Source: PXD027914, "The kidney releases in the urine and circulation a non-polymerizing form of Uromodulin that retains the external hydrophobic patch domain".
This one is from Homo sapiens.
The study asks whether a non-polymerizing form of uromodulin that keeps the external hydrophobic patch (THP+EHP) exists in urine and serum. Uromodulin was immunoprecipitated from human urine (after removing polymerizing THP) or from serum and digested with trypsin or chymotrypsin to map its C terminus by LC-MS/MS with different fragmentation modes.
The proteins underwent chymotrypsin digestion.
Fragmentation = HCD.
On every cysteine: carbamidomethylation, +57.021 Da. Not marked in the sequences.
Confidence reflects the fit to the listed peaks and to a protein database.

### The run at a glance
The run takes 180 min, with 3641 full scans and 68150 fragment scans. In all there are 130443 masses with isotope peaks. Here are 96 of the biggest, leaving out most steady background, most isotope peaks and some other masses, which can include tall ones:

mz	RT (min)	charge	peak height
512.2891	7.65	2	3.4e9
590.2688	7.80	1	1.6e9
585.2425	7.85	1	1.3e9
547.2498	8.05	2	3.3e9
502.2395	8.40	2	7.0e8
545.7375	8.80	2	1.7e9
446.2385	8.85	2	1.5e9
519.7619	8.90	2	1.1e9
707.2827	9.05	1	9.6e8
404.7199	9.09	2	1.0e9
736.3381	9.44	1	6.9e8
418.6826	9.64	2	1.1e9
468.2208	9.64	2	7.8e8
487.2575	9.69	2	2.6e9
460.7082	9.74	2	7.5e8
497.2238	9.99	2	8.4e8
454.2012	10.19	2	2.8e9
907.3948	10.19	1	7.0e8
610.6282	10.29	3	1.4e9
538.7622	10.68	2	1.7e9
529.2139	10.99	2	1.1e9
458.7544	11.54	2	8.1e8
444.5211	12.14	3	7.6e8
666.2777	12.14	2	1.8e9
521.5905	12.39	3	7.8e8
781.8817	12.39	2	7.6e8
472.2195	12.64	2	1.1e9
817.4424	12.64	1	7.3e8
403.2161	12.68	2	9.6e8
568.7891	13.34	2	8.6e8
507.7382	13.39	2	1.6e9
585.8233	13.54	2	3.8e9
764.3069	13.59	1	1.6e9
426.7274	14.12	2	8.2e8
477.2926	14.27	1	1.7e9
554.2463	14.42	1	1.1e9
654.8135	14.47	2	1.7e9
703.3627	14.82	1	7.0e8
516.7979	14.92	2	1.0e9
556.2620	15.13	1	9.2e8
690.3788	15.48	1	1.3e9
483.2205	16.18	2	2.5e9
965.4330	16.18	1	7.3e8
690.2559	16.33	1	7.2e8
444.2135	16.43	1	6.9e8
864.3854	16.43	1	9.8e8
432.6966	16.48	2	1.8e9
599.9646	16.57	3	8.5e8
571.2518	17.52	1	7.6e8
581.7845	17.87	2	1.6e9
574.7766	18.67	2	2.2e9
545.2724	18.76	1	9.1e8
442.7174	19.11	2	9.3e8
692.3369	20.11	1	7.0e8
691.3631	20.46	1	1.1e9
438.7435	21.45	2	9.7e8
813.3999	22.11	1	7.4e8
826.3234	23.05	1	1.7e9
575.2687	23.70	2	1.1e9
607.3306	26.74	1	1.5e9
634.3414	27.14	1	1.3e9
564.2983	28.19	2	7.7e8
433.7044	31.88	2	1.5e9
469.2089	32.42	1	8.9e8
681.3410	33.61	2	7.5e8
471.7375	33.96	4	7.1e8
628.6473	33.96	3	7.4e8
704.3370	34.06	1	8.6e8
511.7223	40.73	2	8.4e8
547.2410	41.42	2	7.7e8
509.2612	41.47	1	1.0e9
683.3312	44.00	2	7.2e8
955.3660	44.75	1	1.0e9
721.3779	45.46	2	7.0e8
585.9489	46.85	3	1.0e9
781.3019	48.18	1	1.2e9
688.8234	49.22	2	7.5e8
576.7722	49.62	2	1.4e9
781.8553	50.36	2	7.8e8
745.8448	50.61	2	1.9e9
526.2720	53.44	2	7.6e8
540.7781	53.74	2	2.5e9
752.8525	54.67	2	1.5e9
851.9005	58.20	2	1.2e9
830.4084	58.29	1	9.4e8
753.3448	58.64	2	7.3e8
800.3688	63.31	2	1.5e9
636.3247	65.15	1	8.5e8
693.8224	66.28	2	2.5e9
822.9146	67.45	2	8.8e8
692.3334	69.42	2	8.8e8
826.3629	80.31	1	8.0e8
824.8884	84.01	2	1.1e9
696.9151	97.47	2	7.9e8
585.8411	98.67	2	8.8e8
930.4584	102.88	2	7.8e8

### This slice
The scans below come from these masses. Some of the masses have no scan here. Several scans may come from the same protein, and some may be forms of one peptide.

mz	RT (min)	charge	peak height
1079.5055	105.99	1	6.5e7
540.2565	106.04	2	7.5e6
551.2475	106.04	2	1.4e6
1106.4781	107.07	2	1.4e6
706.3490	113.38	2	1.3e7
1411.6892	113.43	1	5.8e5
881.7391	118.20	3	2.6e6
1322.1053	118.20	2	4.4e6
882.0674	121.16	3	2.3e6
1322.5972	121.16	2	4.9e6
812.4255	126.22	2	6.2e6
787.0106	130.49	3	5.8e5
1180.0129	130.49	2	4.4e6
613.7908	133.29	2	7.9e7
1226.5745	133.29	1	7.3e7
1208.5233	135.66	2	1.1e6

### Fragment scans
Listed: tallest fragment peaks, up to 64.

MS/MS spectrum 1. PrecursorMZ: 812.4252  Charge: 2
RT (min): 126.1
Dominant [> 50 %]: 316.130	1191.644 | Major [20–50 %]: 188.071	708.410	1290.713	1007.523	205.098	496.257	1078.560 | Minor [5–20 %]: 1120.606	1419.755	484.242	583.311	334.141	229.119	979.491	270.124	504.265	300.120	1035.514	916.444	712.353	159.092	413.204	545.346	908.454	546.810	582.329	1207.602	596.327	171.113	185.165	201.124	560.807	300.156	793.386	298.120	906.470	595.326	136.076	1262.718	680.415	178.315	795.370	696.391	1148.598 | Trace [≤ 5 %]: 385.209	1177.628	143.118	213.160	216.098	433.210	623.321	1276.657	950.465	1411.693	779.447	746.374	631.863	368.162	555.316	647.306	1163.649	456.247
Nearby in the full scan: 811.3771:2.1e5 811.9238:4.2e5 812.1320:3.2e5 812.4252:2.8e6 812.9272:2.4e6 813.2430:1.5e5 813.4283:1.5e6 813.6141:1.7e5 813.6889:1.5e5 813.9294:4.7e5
Peak identities:
205.098: y1 +W
334.141: y2 +E
433.210: y3 +V
916.444: y8
1411.693: y12
213.160: b2 +LV
545.346: b5 +KGF
708.410: b6 +Y
1007.523: b9 +PSD
504.265: b9 2+
1120.606: b10 +I
560.807: b10 2+
1191.644: b11 +A
596.327: b11 2+
1290.713: b12 +V
1419.755: b13 +E
316.130: y2-H2O
185.165: a2
680.415: a6
1163.649: a11
1262.718: a12
143.118: AV-CO internal
171.113: AV internal
201.124: DI-CO internal
229.119: DI internal
300.120: PSD internal
300.156: DIA internal
368.162: GFY internal
413.204: PSDI internal
484.242: PSDIA internal
496.257: KGFY internal
583.311: PSDIAV internal
136.076: Y immonium
159.092: W immonium
Candidates, best first:
1) LVKGFYPSDIAVEW [99%]

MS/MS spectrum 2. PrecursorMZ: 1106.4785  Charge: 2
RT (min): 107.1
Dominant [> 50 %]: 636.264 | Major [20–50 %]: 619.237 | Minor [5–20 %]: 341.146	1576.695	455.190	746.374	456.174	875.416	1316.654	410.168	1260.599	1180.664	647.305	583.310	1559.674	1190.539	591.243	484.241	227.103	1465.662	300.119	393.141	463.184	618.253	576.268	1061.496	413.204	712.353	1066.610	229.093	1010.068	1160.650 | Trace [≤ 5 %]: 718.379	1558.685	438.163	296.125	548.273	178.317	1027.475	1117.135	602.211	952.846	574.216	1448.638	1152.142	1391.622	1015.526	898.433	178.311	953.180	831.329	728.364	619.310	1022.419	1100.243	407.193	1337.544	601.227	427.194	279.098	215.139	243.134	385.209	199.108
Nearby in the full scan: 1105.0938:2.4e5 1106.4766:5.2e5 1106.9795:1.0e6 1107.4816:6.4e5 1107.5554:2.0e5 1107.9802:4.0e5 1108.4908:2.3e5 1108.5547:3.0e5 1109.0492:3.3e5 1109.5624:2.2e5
Peak identities:
296.125: y2 +NY
410.168: y3 +N
636.264: y5 +PE
1022.419: y9
1337.544: y11 +WE
463.184: b4
576.268: b5 +I
647.305: b6 +A
746.374: b7 +V
875.416: b8 +E
1061.496: b9 +W
1190.539: b10 +E
1391.622: b12 +SN
1448.638: b13 +G
1576.695: b14 +Q
279.098: y2-NH3
393.141: y3-NH3
618.253: y5-H2O
619.237: y5-NH3
728.364: b7-H2O
1558.685: b14-H2O
1559.674: b14-NH3
548.273: a5
619.310: a6
718.379: a7
199.108: PE-CO internal
227.103: PE internal
229.093: NN internal
300.119: PSD internal
341.146: PEN internal
413.204: PSDI internal
455.190: PENN internal
484.241: PSDIA internal
583.310: PSDIAV internal
Candidates, best first:
1) YPSDIAVEWESNGQPENNY [99%]

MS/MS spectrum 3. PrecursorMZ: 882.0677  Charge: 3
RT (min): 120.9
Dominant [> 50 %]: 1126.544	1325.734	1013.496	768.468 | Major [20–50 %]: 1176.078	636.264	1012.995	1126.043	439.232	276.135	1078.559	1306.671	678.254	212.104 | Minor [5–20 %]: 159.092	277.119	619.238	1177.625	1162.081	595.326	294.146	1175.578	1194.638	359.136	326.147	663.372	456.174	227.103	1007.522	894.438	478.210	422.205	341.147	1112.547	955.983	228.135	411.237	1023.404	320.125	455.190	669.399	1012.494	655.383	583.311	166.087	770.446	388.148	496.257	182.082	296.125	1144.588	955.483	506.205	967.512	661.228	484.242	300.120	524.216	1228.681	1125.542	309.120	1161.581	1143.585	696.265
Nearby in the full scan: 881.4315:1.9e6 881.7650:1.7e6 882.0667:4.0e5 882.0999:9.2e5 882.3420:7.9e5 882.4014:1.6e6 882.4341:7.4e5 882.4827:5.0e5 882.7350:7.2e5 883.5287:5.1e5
Peak identities:
182.082: y1 +Y
296.125: y2 +N
636.264: y5 +PEN
1023.404: y9
595.326: b5
894.438: b8 +PSD
1007.522: b9 +I
1078.559: b10 +A
1177.625: b11 +V
1306.671: b12 +E
619.238: y5-NH3
159.092: W immonium
Candidates, best first:
1) VKGFYPSDIAVEWESN[+0.9840]GQPENNY [85%]
2) other [15%]

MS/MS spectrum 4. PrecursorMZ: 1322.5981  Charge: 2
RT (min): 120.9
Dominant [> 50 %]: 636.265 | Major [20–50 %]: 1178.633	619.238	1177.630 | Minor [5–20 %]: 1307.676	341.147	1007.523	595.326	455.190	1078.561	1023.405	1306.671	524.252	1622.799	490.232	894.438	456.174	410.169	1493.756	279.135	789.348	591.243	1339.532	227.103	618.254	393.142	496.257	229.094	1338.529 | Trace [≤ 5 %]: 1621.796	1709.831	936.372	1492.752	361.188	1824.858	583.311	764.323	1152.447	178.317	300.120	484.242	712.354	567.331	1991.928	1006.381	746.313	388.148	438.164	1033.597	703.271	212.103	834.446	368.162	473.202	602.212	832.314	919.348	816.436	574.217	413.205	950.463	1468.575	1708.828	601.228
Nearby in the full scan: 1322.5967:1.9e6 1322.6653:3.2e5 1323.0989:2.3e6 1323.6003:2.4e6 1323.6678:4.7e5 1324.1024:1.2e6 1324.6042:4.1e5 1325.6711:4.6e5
Same neutral mass as scan 3, at another charge and at about the same time. The peaks in common include that scan's b5, b8, b9, b10, b11, b12, y5 and y9.
Peak identities:
410.169: y3 +NNY
636.265: y5 +PE
764.323: y6 +Q
936.372: y8 +N[+0.9840]G
1023.405: y9 +S
1152.447: y10 +E
1338.529: y11 +W
595.326: b5
894.438: b8 +PSD
1007.523: b9 +I
1078.561: b10 +A
1177.630: b11 +V
1306.671: b12 +E
1492.752: b13 +W
1621.796: b14 +E
1708.828: b15 +S
393.142: y3-NH3
618.254: y5-H2O
619.238: y5-NH3
746.313: y6-H2O
919.348: y8-NH3
1006.381: y9-NH3
567.331: a5
227.103: PE internal
229.094: NN internal
300.120: PSD internal
341.147: PEN internal
368.162: GFY internal
388.148: SN[+0.9840]GQ internal
413.205: PSDI internal
455.190: PENN internal
484.242: PSDIA internal
496.257: KGFY internal
583.311: PSDIAV internal
1178.633: b11 M+1
1307.676: b12 M+1
1339.532: y11 M+1
Candidates, best first:
1) VKGFYPSDIAVEWESN[+0.9840]GQPENNY [90%]

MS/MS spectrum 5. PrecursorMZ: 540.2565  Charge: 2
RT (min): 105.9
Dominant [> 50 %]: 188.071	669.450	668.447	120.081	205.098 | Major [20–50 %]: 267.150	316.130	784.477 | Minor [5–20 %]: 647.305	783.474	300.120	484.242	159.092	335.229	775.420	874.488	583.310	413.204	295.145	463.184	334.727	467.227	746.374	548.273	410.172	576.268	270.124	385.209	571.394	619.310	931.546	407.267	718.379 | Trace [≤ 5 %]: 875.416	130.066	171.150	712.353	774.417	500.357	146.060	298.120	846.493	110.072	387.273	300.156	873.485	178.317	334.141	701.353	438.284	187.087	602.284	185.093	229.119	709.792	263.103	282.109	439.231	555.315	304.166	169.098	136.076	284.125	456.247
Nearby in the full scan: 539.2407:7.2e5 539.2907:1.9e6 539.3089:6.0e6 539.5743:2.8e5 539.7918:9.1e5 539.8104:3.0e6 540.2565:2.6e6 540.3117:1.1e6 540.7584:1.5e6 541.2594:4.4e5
Against scan 1, this peptide measures about 544.34 Da lighter. The peaks in common include scan 1's y1 and y2. Shifted by that mass: that scan's b9 to 463.184 (b4 here), b10 to 576.268 (b5 here), b11 to 647.305 (b6 here), b12 to 746.374 (b7 here), b13 to 875.416 (b8 here).
Peak identities:
205.098: y1 +W
334.141: y2 +E
463.184: b4
576.268: b5 +I
647.305: b6 +A
746.374: b7 +V
875.416: b8 +E
187.087: y1-H2O
316.130: y2-H2O
548.273: a5
619.310: a6
718.379: a7
136.076: Y immonium
159.092: W immonium
Candidates, best first:
1) YPSDIAVEW [90%]
Further peaks fit a co-eluting peptide: FFDPAIRVL (2+), giving b2 295.145, y3 387.273, b3 410.172, y4 500.357, y5 571.394, y6 668.447, y7 783.474

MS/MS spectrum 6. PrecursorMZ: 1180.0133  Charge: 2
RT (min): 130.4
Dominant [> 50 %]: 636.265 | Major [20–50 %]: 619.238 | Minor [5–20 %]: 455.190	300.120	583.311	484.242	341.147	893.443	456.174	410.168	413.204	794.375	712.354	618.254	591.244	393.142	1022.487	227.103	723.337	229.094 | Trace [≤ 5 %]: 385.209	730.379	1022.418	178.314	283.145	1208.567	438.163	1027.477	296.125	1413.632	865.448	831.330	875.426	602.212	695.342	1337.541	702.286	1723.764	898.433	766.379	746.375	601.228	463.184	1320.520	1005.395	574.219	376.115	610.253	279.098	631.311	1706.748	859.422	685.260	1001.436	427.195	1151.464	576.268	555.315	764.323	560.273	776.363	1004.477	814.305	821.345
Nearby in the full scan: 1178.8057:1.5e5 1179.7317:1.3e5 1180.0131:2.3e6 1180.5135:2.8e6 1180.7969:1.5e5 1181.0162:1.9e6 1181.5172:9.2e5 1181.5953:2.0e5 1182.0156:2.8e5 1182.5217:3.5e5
Relative to scan 2, this peptide measures about 147.07 Da heavier. The peaks in common include that scan's y2, y3, y5, y9 and y11. Shifted by that mass: scan 2's b4 to 610.253 (b5 here), b5 to 723.337 (b6 here), b6 to 794.375 (b7 here), b7 to 893.443 (b8 here), b8 to 1022.487 (b9 here).
Peak identities:
296.125: y2 +NY
410.168: y3 +N
636.265: y5 +PE
764.323: y6 +Q
821.345: y7 +G
1022.418: y9 +SN
1151.464: y10 +E
1337.541: y11 +W
610.253: b5
723.337: b6 +I
794.375: b7 +A
893.443: b8 +V
1022.487: b9 +E
1208.567: b10 +W
1723.764: b15
279.098: y2-NH3
393.142: y3-NH3
618.254: y5-H2O
619.238: y5-NH3
1005.395: y9-NH3
1320.520: y11-NH3
776.363: b7-H2O
875.426: b8-H2O
1004.477: b9-H2O
1706.748: b15-NH3
283.145: a2
695.342: a6
766.379: a7
865.448: a8
227.103: PE internal
229.094: NN internal
300.120: PSD internal
341.147: PEN internal
413.204: PSDI internal
455.190: PENN internal
463.184: YPSD internal
484.242: PSDIA internal
583.311: PSDIAV internal
Candidates, best first:
1) FYPSDIAVEWESNGQPENNY [99%]

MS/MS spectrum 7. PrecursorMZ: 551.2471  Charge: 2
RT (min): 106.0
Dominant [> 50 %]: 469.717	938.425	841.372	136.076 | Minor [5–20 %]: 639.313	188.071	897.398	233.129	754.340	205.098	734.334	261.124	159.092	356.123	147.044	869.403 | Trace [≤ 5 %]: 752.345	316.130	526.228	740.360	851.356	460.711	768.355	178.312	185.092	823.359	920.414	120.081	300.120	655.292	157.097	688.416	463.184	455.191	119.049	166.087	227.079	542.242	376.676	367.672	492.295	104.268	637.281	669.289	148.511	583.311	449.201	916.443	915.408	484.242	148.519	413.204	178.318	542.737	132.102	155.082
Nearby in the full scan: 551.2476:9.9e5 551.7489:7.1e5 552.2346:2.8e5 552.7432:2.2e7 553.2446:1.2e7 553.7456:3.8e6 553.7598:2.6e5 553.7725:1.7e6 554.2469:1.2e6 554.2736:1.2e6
Compared with scan 5, this peptide measures about 21.98 Da heavier. Recurring here: scan 5's b4 and y1. Moved by the same mass: that scan's b8 to 897.398, y2 to 356.123.
Peak identities:
205.098: y1 +W
356.123: y2 +E[+21.9819]
455.191: y3 +V
526.228: y4 +A
639.313: y5 +I
754.340: y6 +D
841.372: y7 +S
938.425: y8 +P
261.124: b2 +YP
463.184: b4 +SD
897.398: b8
823.359: y7-H2O
920.414: y8-H2O
233.129: a2
869.403: a8
542.242: p-H2O 2+
542.737: p-NH3 2+
157.097: PS-CO internal
185.092: PS internal
300.120: PSD internal
413.204: PSDI internal
484.242: PSDIA internal
583.311: PSDIAV internal
136.076: Y immonium
159.092: W immonium
Candidates, best first:
1) YPSDIAVEW with a sodium ion in place of a proton (+21.982 Da); the site is not settled [90%]

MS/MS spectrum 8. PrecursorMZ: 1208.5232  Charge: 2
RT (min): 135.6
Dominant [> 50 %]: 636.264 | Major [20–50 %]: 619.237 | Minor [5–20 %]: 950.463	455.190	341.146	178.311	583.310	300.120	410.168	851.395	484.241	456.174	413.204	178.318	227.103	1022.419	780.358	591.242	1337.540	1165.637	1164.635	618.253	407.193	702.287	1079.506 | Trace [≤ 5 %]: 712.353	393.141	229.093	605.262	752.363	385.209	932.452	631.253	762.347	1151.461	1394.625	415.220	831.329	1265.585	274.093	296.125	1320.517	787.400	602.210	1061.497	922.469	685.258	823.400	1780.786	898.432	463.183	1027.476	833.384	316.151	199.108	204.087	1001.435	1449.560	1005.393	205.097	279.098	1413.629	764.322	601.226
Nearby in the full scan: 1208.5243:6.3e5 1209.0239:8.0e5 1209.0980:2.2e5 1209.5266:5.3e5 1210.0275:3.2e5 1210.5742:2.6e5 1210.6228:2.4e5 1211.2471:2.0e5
Compared with scan 6, the neutral mass is about 57.02 Da heavier. Recurring here: that scan's y2, y3, y5, y6, y9, y10 and y11. Shifted by that mass: that scan's b6 to 780.358 (b7 here), b7 to 851.395 (b8 here), b8 to 950.463 (b9 here), b9 to 1079.506 (b10 here), b10 to 1265.585 (b11 here).
Peak identities:
296.125: y2 +NY
410.168: y3 +N
636.264: y5 +PE
764.322: y6 +Q
1022.419: y9 +SNG
1151.461: y10 +E
1337.540: y11 +W
205.097: b2 +GF
780.358: b7
851.395: b8 +A
950.463: b9 +V
1079.506: b10 +E
1265.585: b11 +W
1394.625: b12 +E
1780.786: b16
279.098: y2-NH3
393.141: y3-NH3
618.253: y5-H2O
619.237: y5-NH3
1005.393: y9-NH3
1320.517: y11-NH3
1449.560: y12-NH3
762.347: b7-H2O
833.384: b8-H2O
932.452: b9-H2O
1061.497: b10-H2O
752.363: a7
823.400: a8
922.469: a9
199.108: PE-CO internal
227.103: PE internal
229.093: NN internal
300.120: PSD internal
316.151: SDI internal
341.146: PEN internal
413.204: PSDI internal
455.190: PENN internal
463.183: YPSD internal
484.241: PSDIA internal
583.310: PSDIAV internal
Candidates, best first:
1) GFYPSDIAVEWESNGQPENNY [99%]

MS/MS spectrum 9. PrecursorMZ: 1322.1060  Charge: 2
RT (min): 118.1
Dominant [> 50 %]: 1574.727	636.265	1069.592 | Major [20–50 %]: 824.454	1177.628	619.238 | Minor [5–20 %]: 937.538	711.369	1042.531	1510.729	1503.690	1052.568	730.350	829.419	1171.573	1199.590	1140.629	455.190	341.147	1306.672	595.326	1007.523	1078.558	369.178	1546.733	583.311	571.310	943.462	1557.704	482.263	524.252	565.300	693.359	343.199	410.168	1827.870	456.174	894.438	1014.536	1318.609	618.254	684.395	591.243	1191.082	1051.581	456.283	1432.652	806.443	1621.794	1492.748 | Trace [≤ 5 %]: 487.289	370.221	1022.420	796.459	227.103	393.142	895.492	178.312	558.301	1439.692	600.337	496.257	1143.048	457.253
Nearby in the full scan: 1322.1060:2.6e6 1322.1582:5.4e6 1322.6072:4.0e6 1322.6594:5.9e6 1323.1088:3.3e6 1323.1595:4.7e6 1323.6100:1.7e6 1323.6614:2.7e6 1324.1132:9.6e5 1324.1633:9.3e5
Against scan 3, the neutral mass is about 0.98 Da lighter. Shared peaks include that scan's b5, b8, b9, b10, b11, b12 and y5. Moved by the same mass: scan 3's y9 to 1022.420.
Peak identities:
410.168: y3 +NNY
636.265: y5 +PE
1022.420: y9
595.326: b5
894.438: b8 +PSD
1007.523: b9 +I
1078.558: b10 +A
1177.628: b11 +V
1306.672: b12 +E
1492.748: b13 +W
1621.794: b14 +E
393.142: y3-NH3
618.254: y5-H2O
619.238: y5-NH3
341.147: PEN internal
455.190: PENN internal
496.257: KGFY internal
583.311: PSDIAV internal
Candidates, best first:
1) VKGFYPSDIAVEWESNGQPENNY [90%]

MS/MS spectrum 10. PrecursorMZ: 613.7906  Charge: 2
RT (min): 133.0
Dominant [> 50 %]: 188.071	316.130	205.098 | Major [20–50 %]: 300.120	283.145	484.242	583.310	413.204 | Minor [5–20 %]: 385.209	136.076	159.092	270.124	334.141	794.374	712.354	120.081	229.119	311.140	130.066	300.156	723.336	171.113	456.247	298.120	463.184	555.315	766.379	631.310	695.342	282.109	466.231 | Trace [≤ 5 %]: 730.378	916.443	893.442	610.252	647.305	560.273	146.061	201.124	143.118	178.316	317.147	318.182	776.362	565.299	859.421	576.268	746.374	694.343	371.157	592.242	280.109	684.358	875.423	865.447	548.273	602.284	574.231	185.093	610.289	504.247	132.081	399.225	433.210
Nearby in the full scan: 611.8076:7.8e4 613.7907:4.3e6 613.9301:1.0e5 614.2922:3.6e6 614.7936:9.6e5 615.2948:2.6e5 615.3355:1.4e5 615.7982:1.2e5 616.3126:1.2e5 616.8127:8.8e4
Compared with scan 5, the neutral mass is about 147.07 Da heavier. The peaks in common include scan 5's y1 and y2. Shifted by that mass: that scan's b4 to 610.252 (b5 here), b5 to 723.336 (b6 here), b6 to 794.374 (b7 here), b7 to 893.442 (b8 here).
Peak identities:
205.098: y1 +W
334.141: y2 +E
433.210: y3 +V
504.247: y4 +A
916.443: y8
311.140: b2 +FY
610.252: b5 +PSD
723.336: b6 +I
794.374: b7 +A
893.442: b8 +V
316.130: y2-H2O
592.242: b5-H2O
776.362: b7-H2O
283.145: a2
695.342: a6
766.379: a7
865.447: a8
143.118: AV-CO internal
171.113: AV internal
185.093: PS internal
201.124: DI-CO internal
229.119: DI internal
282.109: PSD-H2O internal
300.120: PSD internal
300.156: DIA internal
399.225: DIAV internal
413.204: PSDI internal
463.184: YPSD internal
484.242: PSDIA internal
583.310: PSDIAV internal
120.081: F immonium
136.076: Y immonium
159.092: W immonium
Candidates, best first:
1) FYPSDIAVEW [99%]

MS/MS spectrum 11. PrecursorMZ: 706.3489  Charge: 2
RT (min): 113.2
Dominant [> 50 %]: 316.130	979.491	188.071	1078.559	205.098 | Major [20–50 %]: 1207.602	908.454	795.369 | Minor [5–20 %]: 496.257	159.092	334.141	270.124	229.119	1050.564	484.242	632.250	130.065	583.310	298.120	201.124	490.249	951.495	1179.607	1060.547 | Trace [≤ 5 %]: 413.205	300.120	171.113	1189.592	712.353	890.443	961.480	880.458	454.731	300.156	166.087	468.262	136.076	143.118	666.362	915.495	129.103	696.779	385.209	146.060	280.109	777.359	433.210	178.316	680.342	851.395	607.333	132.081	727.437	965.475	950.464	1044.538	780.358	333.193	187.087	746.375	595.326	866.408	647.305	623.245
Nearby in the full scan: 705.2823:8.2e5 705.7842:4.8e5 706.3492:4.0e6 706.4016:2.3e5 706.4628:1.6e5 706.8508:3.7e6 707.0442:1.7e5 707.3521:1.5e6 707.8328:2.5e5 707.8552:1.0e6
Relative to scan 10, this peptide measures about 185.12 Da heavier. Recurring here: scan 10's y1, y2 and y3. Moved by the same mass: scan 10's b2 to 496.257 (b4 here), b5 to 795.369 (b7 here), b6 to 908.454 (b8 here), b7 to 979.491 (b9 here), b8 to 1078.559 (b10 here).
Peak identities:
205.098: y1 +W
334.141: y2 +E
433.210: y3 +V
333.193: b3 +KGF
496.257: b4 +Y
680.342: b6 +PS
795.369: b7 +D
908.454: b8 +I
454.731: b8 2+
979.491: b9 +A
490.249: b9 2+
1078.559: b10 +V
1207.602: b11 +E
187.087: y1-H2O
316.130: y2-H2O
777.359: b7-H2O
890.443: b8-H2O
961.480: b9-H2O
1060.547: b10-H2O
1189.592: b11-H2O
468.262: a4
880.458: a8
951.495: a9
1050.564: a10
1179.607: a11
143.118: AV-CO internal
171.113: AV internal
201.124: DI-CO internal
229.119: DI internal
300.120: PSD internal
300.156: DIA internal
413.205: PSDI internal
484.242: PSDIA internal
583.310: PSDIAV internal
136.076: Y immonium
159.092: W immonium
Candidates, best first:
1) KGFYPSDIAVEW [99%]

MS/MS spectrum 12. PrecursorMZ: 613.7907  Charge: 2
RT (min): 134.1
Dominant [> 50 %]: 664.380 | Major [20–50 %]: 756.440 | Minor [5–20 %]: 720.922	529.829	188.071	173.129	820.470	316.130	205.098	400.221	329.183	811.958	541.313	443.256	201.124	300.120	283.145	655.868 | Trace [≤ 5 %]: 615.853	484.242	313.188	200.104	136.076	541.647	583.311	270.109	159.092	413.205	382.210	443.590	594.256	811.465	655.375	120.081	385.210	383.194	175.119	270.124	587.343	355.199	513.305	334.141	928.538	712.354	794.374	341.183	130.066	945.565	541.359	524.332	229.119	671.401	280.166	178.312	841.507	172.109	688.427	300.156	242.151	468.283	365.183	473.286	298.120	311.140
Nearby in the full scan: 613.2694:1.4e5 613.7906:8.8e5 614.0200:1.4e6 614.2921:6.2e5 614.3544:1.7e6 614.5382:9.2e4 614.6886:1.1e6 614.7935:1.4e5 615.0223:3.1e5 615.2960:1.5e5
Same precursor as scan 10. The peaks in common include scan 10's b2, b7, y1 and y2.
Peak identities:
205.098: y1 +W
334.141: y2 +E
311.140: b2 +FY
794.374: b7
316.130: y2-H2O
283.145: a2
120.081: F immonium
136.076: Y immonium
159.092: W immonium
Candidates, best first:
1) FYPSDIAVEW [75%]
2) other [25%]

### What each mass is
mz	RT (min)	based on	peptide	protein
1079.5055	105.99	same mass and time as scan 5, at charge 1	YPSDIAVEW	Immunoglobulin gamma-1 heavy chain (P0DOX5) (or a close relative)
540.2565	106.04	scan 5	YPSDIAVEW	Immunoglobulin gamma-1 heavy chain (P0DOX5) (or a close relative)
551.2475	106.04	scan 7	YPSDIAVEW with a sodium ion in place of a proton (+21.982 Da) (unlocalised)	Immunoglobulin gamma-1 heavy chain (P0DOX5) (or a close relative)
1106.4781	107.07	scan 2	YPSDIAVEWESNGQPENNY	Immunoglobulin gamma-1 heavy chain (P0DOX5) (or a close relative)
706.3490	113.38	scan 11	KGFYPSDIAVEW	Immunoglobulin gamma-1 heavy chain (P0DOX5) (or a close relative)
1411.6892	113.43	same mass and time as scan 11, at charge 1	KGFYPSDIAVEW	Immunoglobulin gamma-1 heavy chain (P0DOX5) (or a close relative)
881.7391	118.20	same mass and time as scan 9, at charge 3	VKGFYPSDIAVEWESNGQPENNY	Immunoglobulin gamma-1 heavy chain (P0DOX5) (or a close relative)
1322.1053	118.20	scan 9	VKGFYPSDIAVEWESNGQPENNY	Immunoglobulin gamma-1 heavy chain (P0DOX5) (or a close relative)
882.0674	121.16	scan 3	VKGFYPSDIAVEWESN[+0.9840]GQPENNY	Immunoglobulin gamma-1 heavy chain (P0DOX5) (or a close relative)
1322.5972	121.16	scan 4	VKGFYPSDIAVEWESN[+0.9840]GQPENNY	Immunoglobulin gamma-1 heavy chain (P0DOX5) (or a close relative)
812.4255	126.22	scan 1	LVKGFYPSDIAVEW	Immunoglobulin gamma-1 heavy chain (P0DOX5) (or a close relative)
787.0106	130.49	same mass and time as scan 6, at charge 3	FYPSDIAVEWESNGQPENNY	Immunoglobulin gamma-1 heavy chain (P0DOX5) (or a close relative)
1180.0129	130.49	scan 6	FYPSDIAVEWESNGQPENNY	Immunoglobulin gamma-1 heavy chain (P0DOX5) (or a close relative)
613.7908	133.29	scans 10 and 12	FYPSDIAVEW	Immunoglobulin gamma-1 heavy chain (P0DOX5) (or a close relative)
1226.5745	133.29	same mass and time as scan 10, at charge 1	FYPSDIAVEW	Immunoglobulin gamma-1 heavy chain (P0DOX5) (or a close relative)
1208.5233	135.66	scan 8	GFYPSDIAVEWESNGQPENNY	Immunoglobulin gamma-1 heavy chain (P0DOX5) (or a close relative)

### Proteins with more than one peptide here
- Scans 1, 2, 3, 4, 5, 6, 7, 8, 9, 10 and 11: 8 peptides of Immunoglobulin gamma-1 heavy chain (P0DOX5). These scans cover residues 370-393 of its 449 residues. Each could also come from a close relative. Scan 12 may belong here too.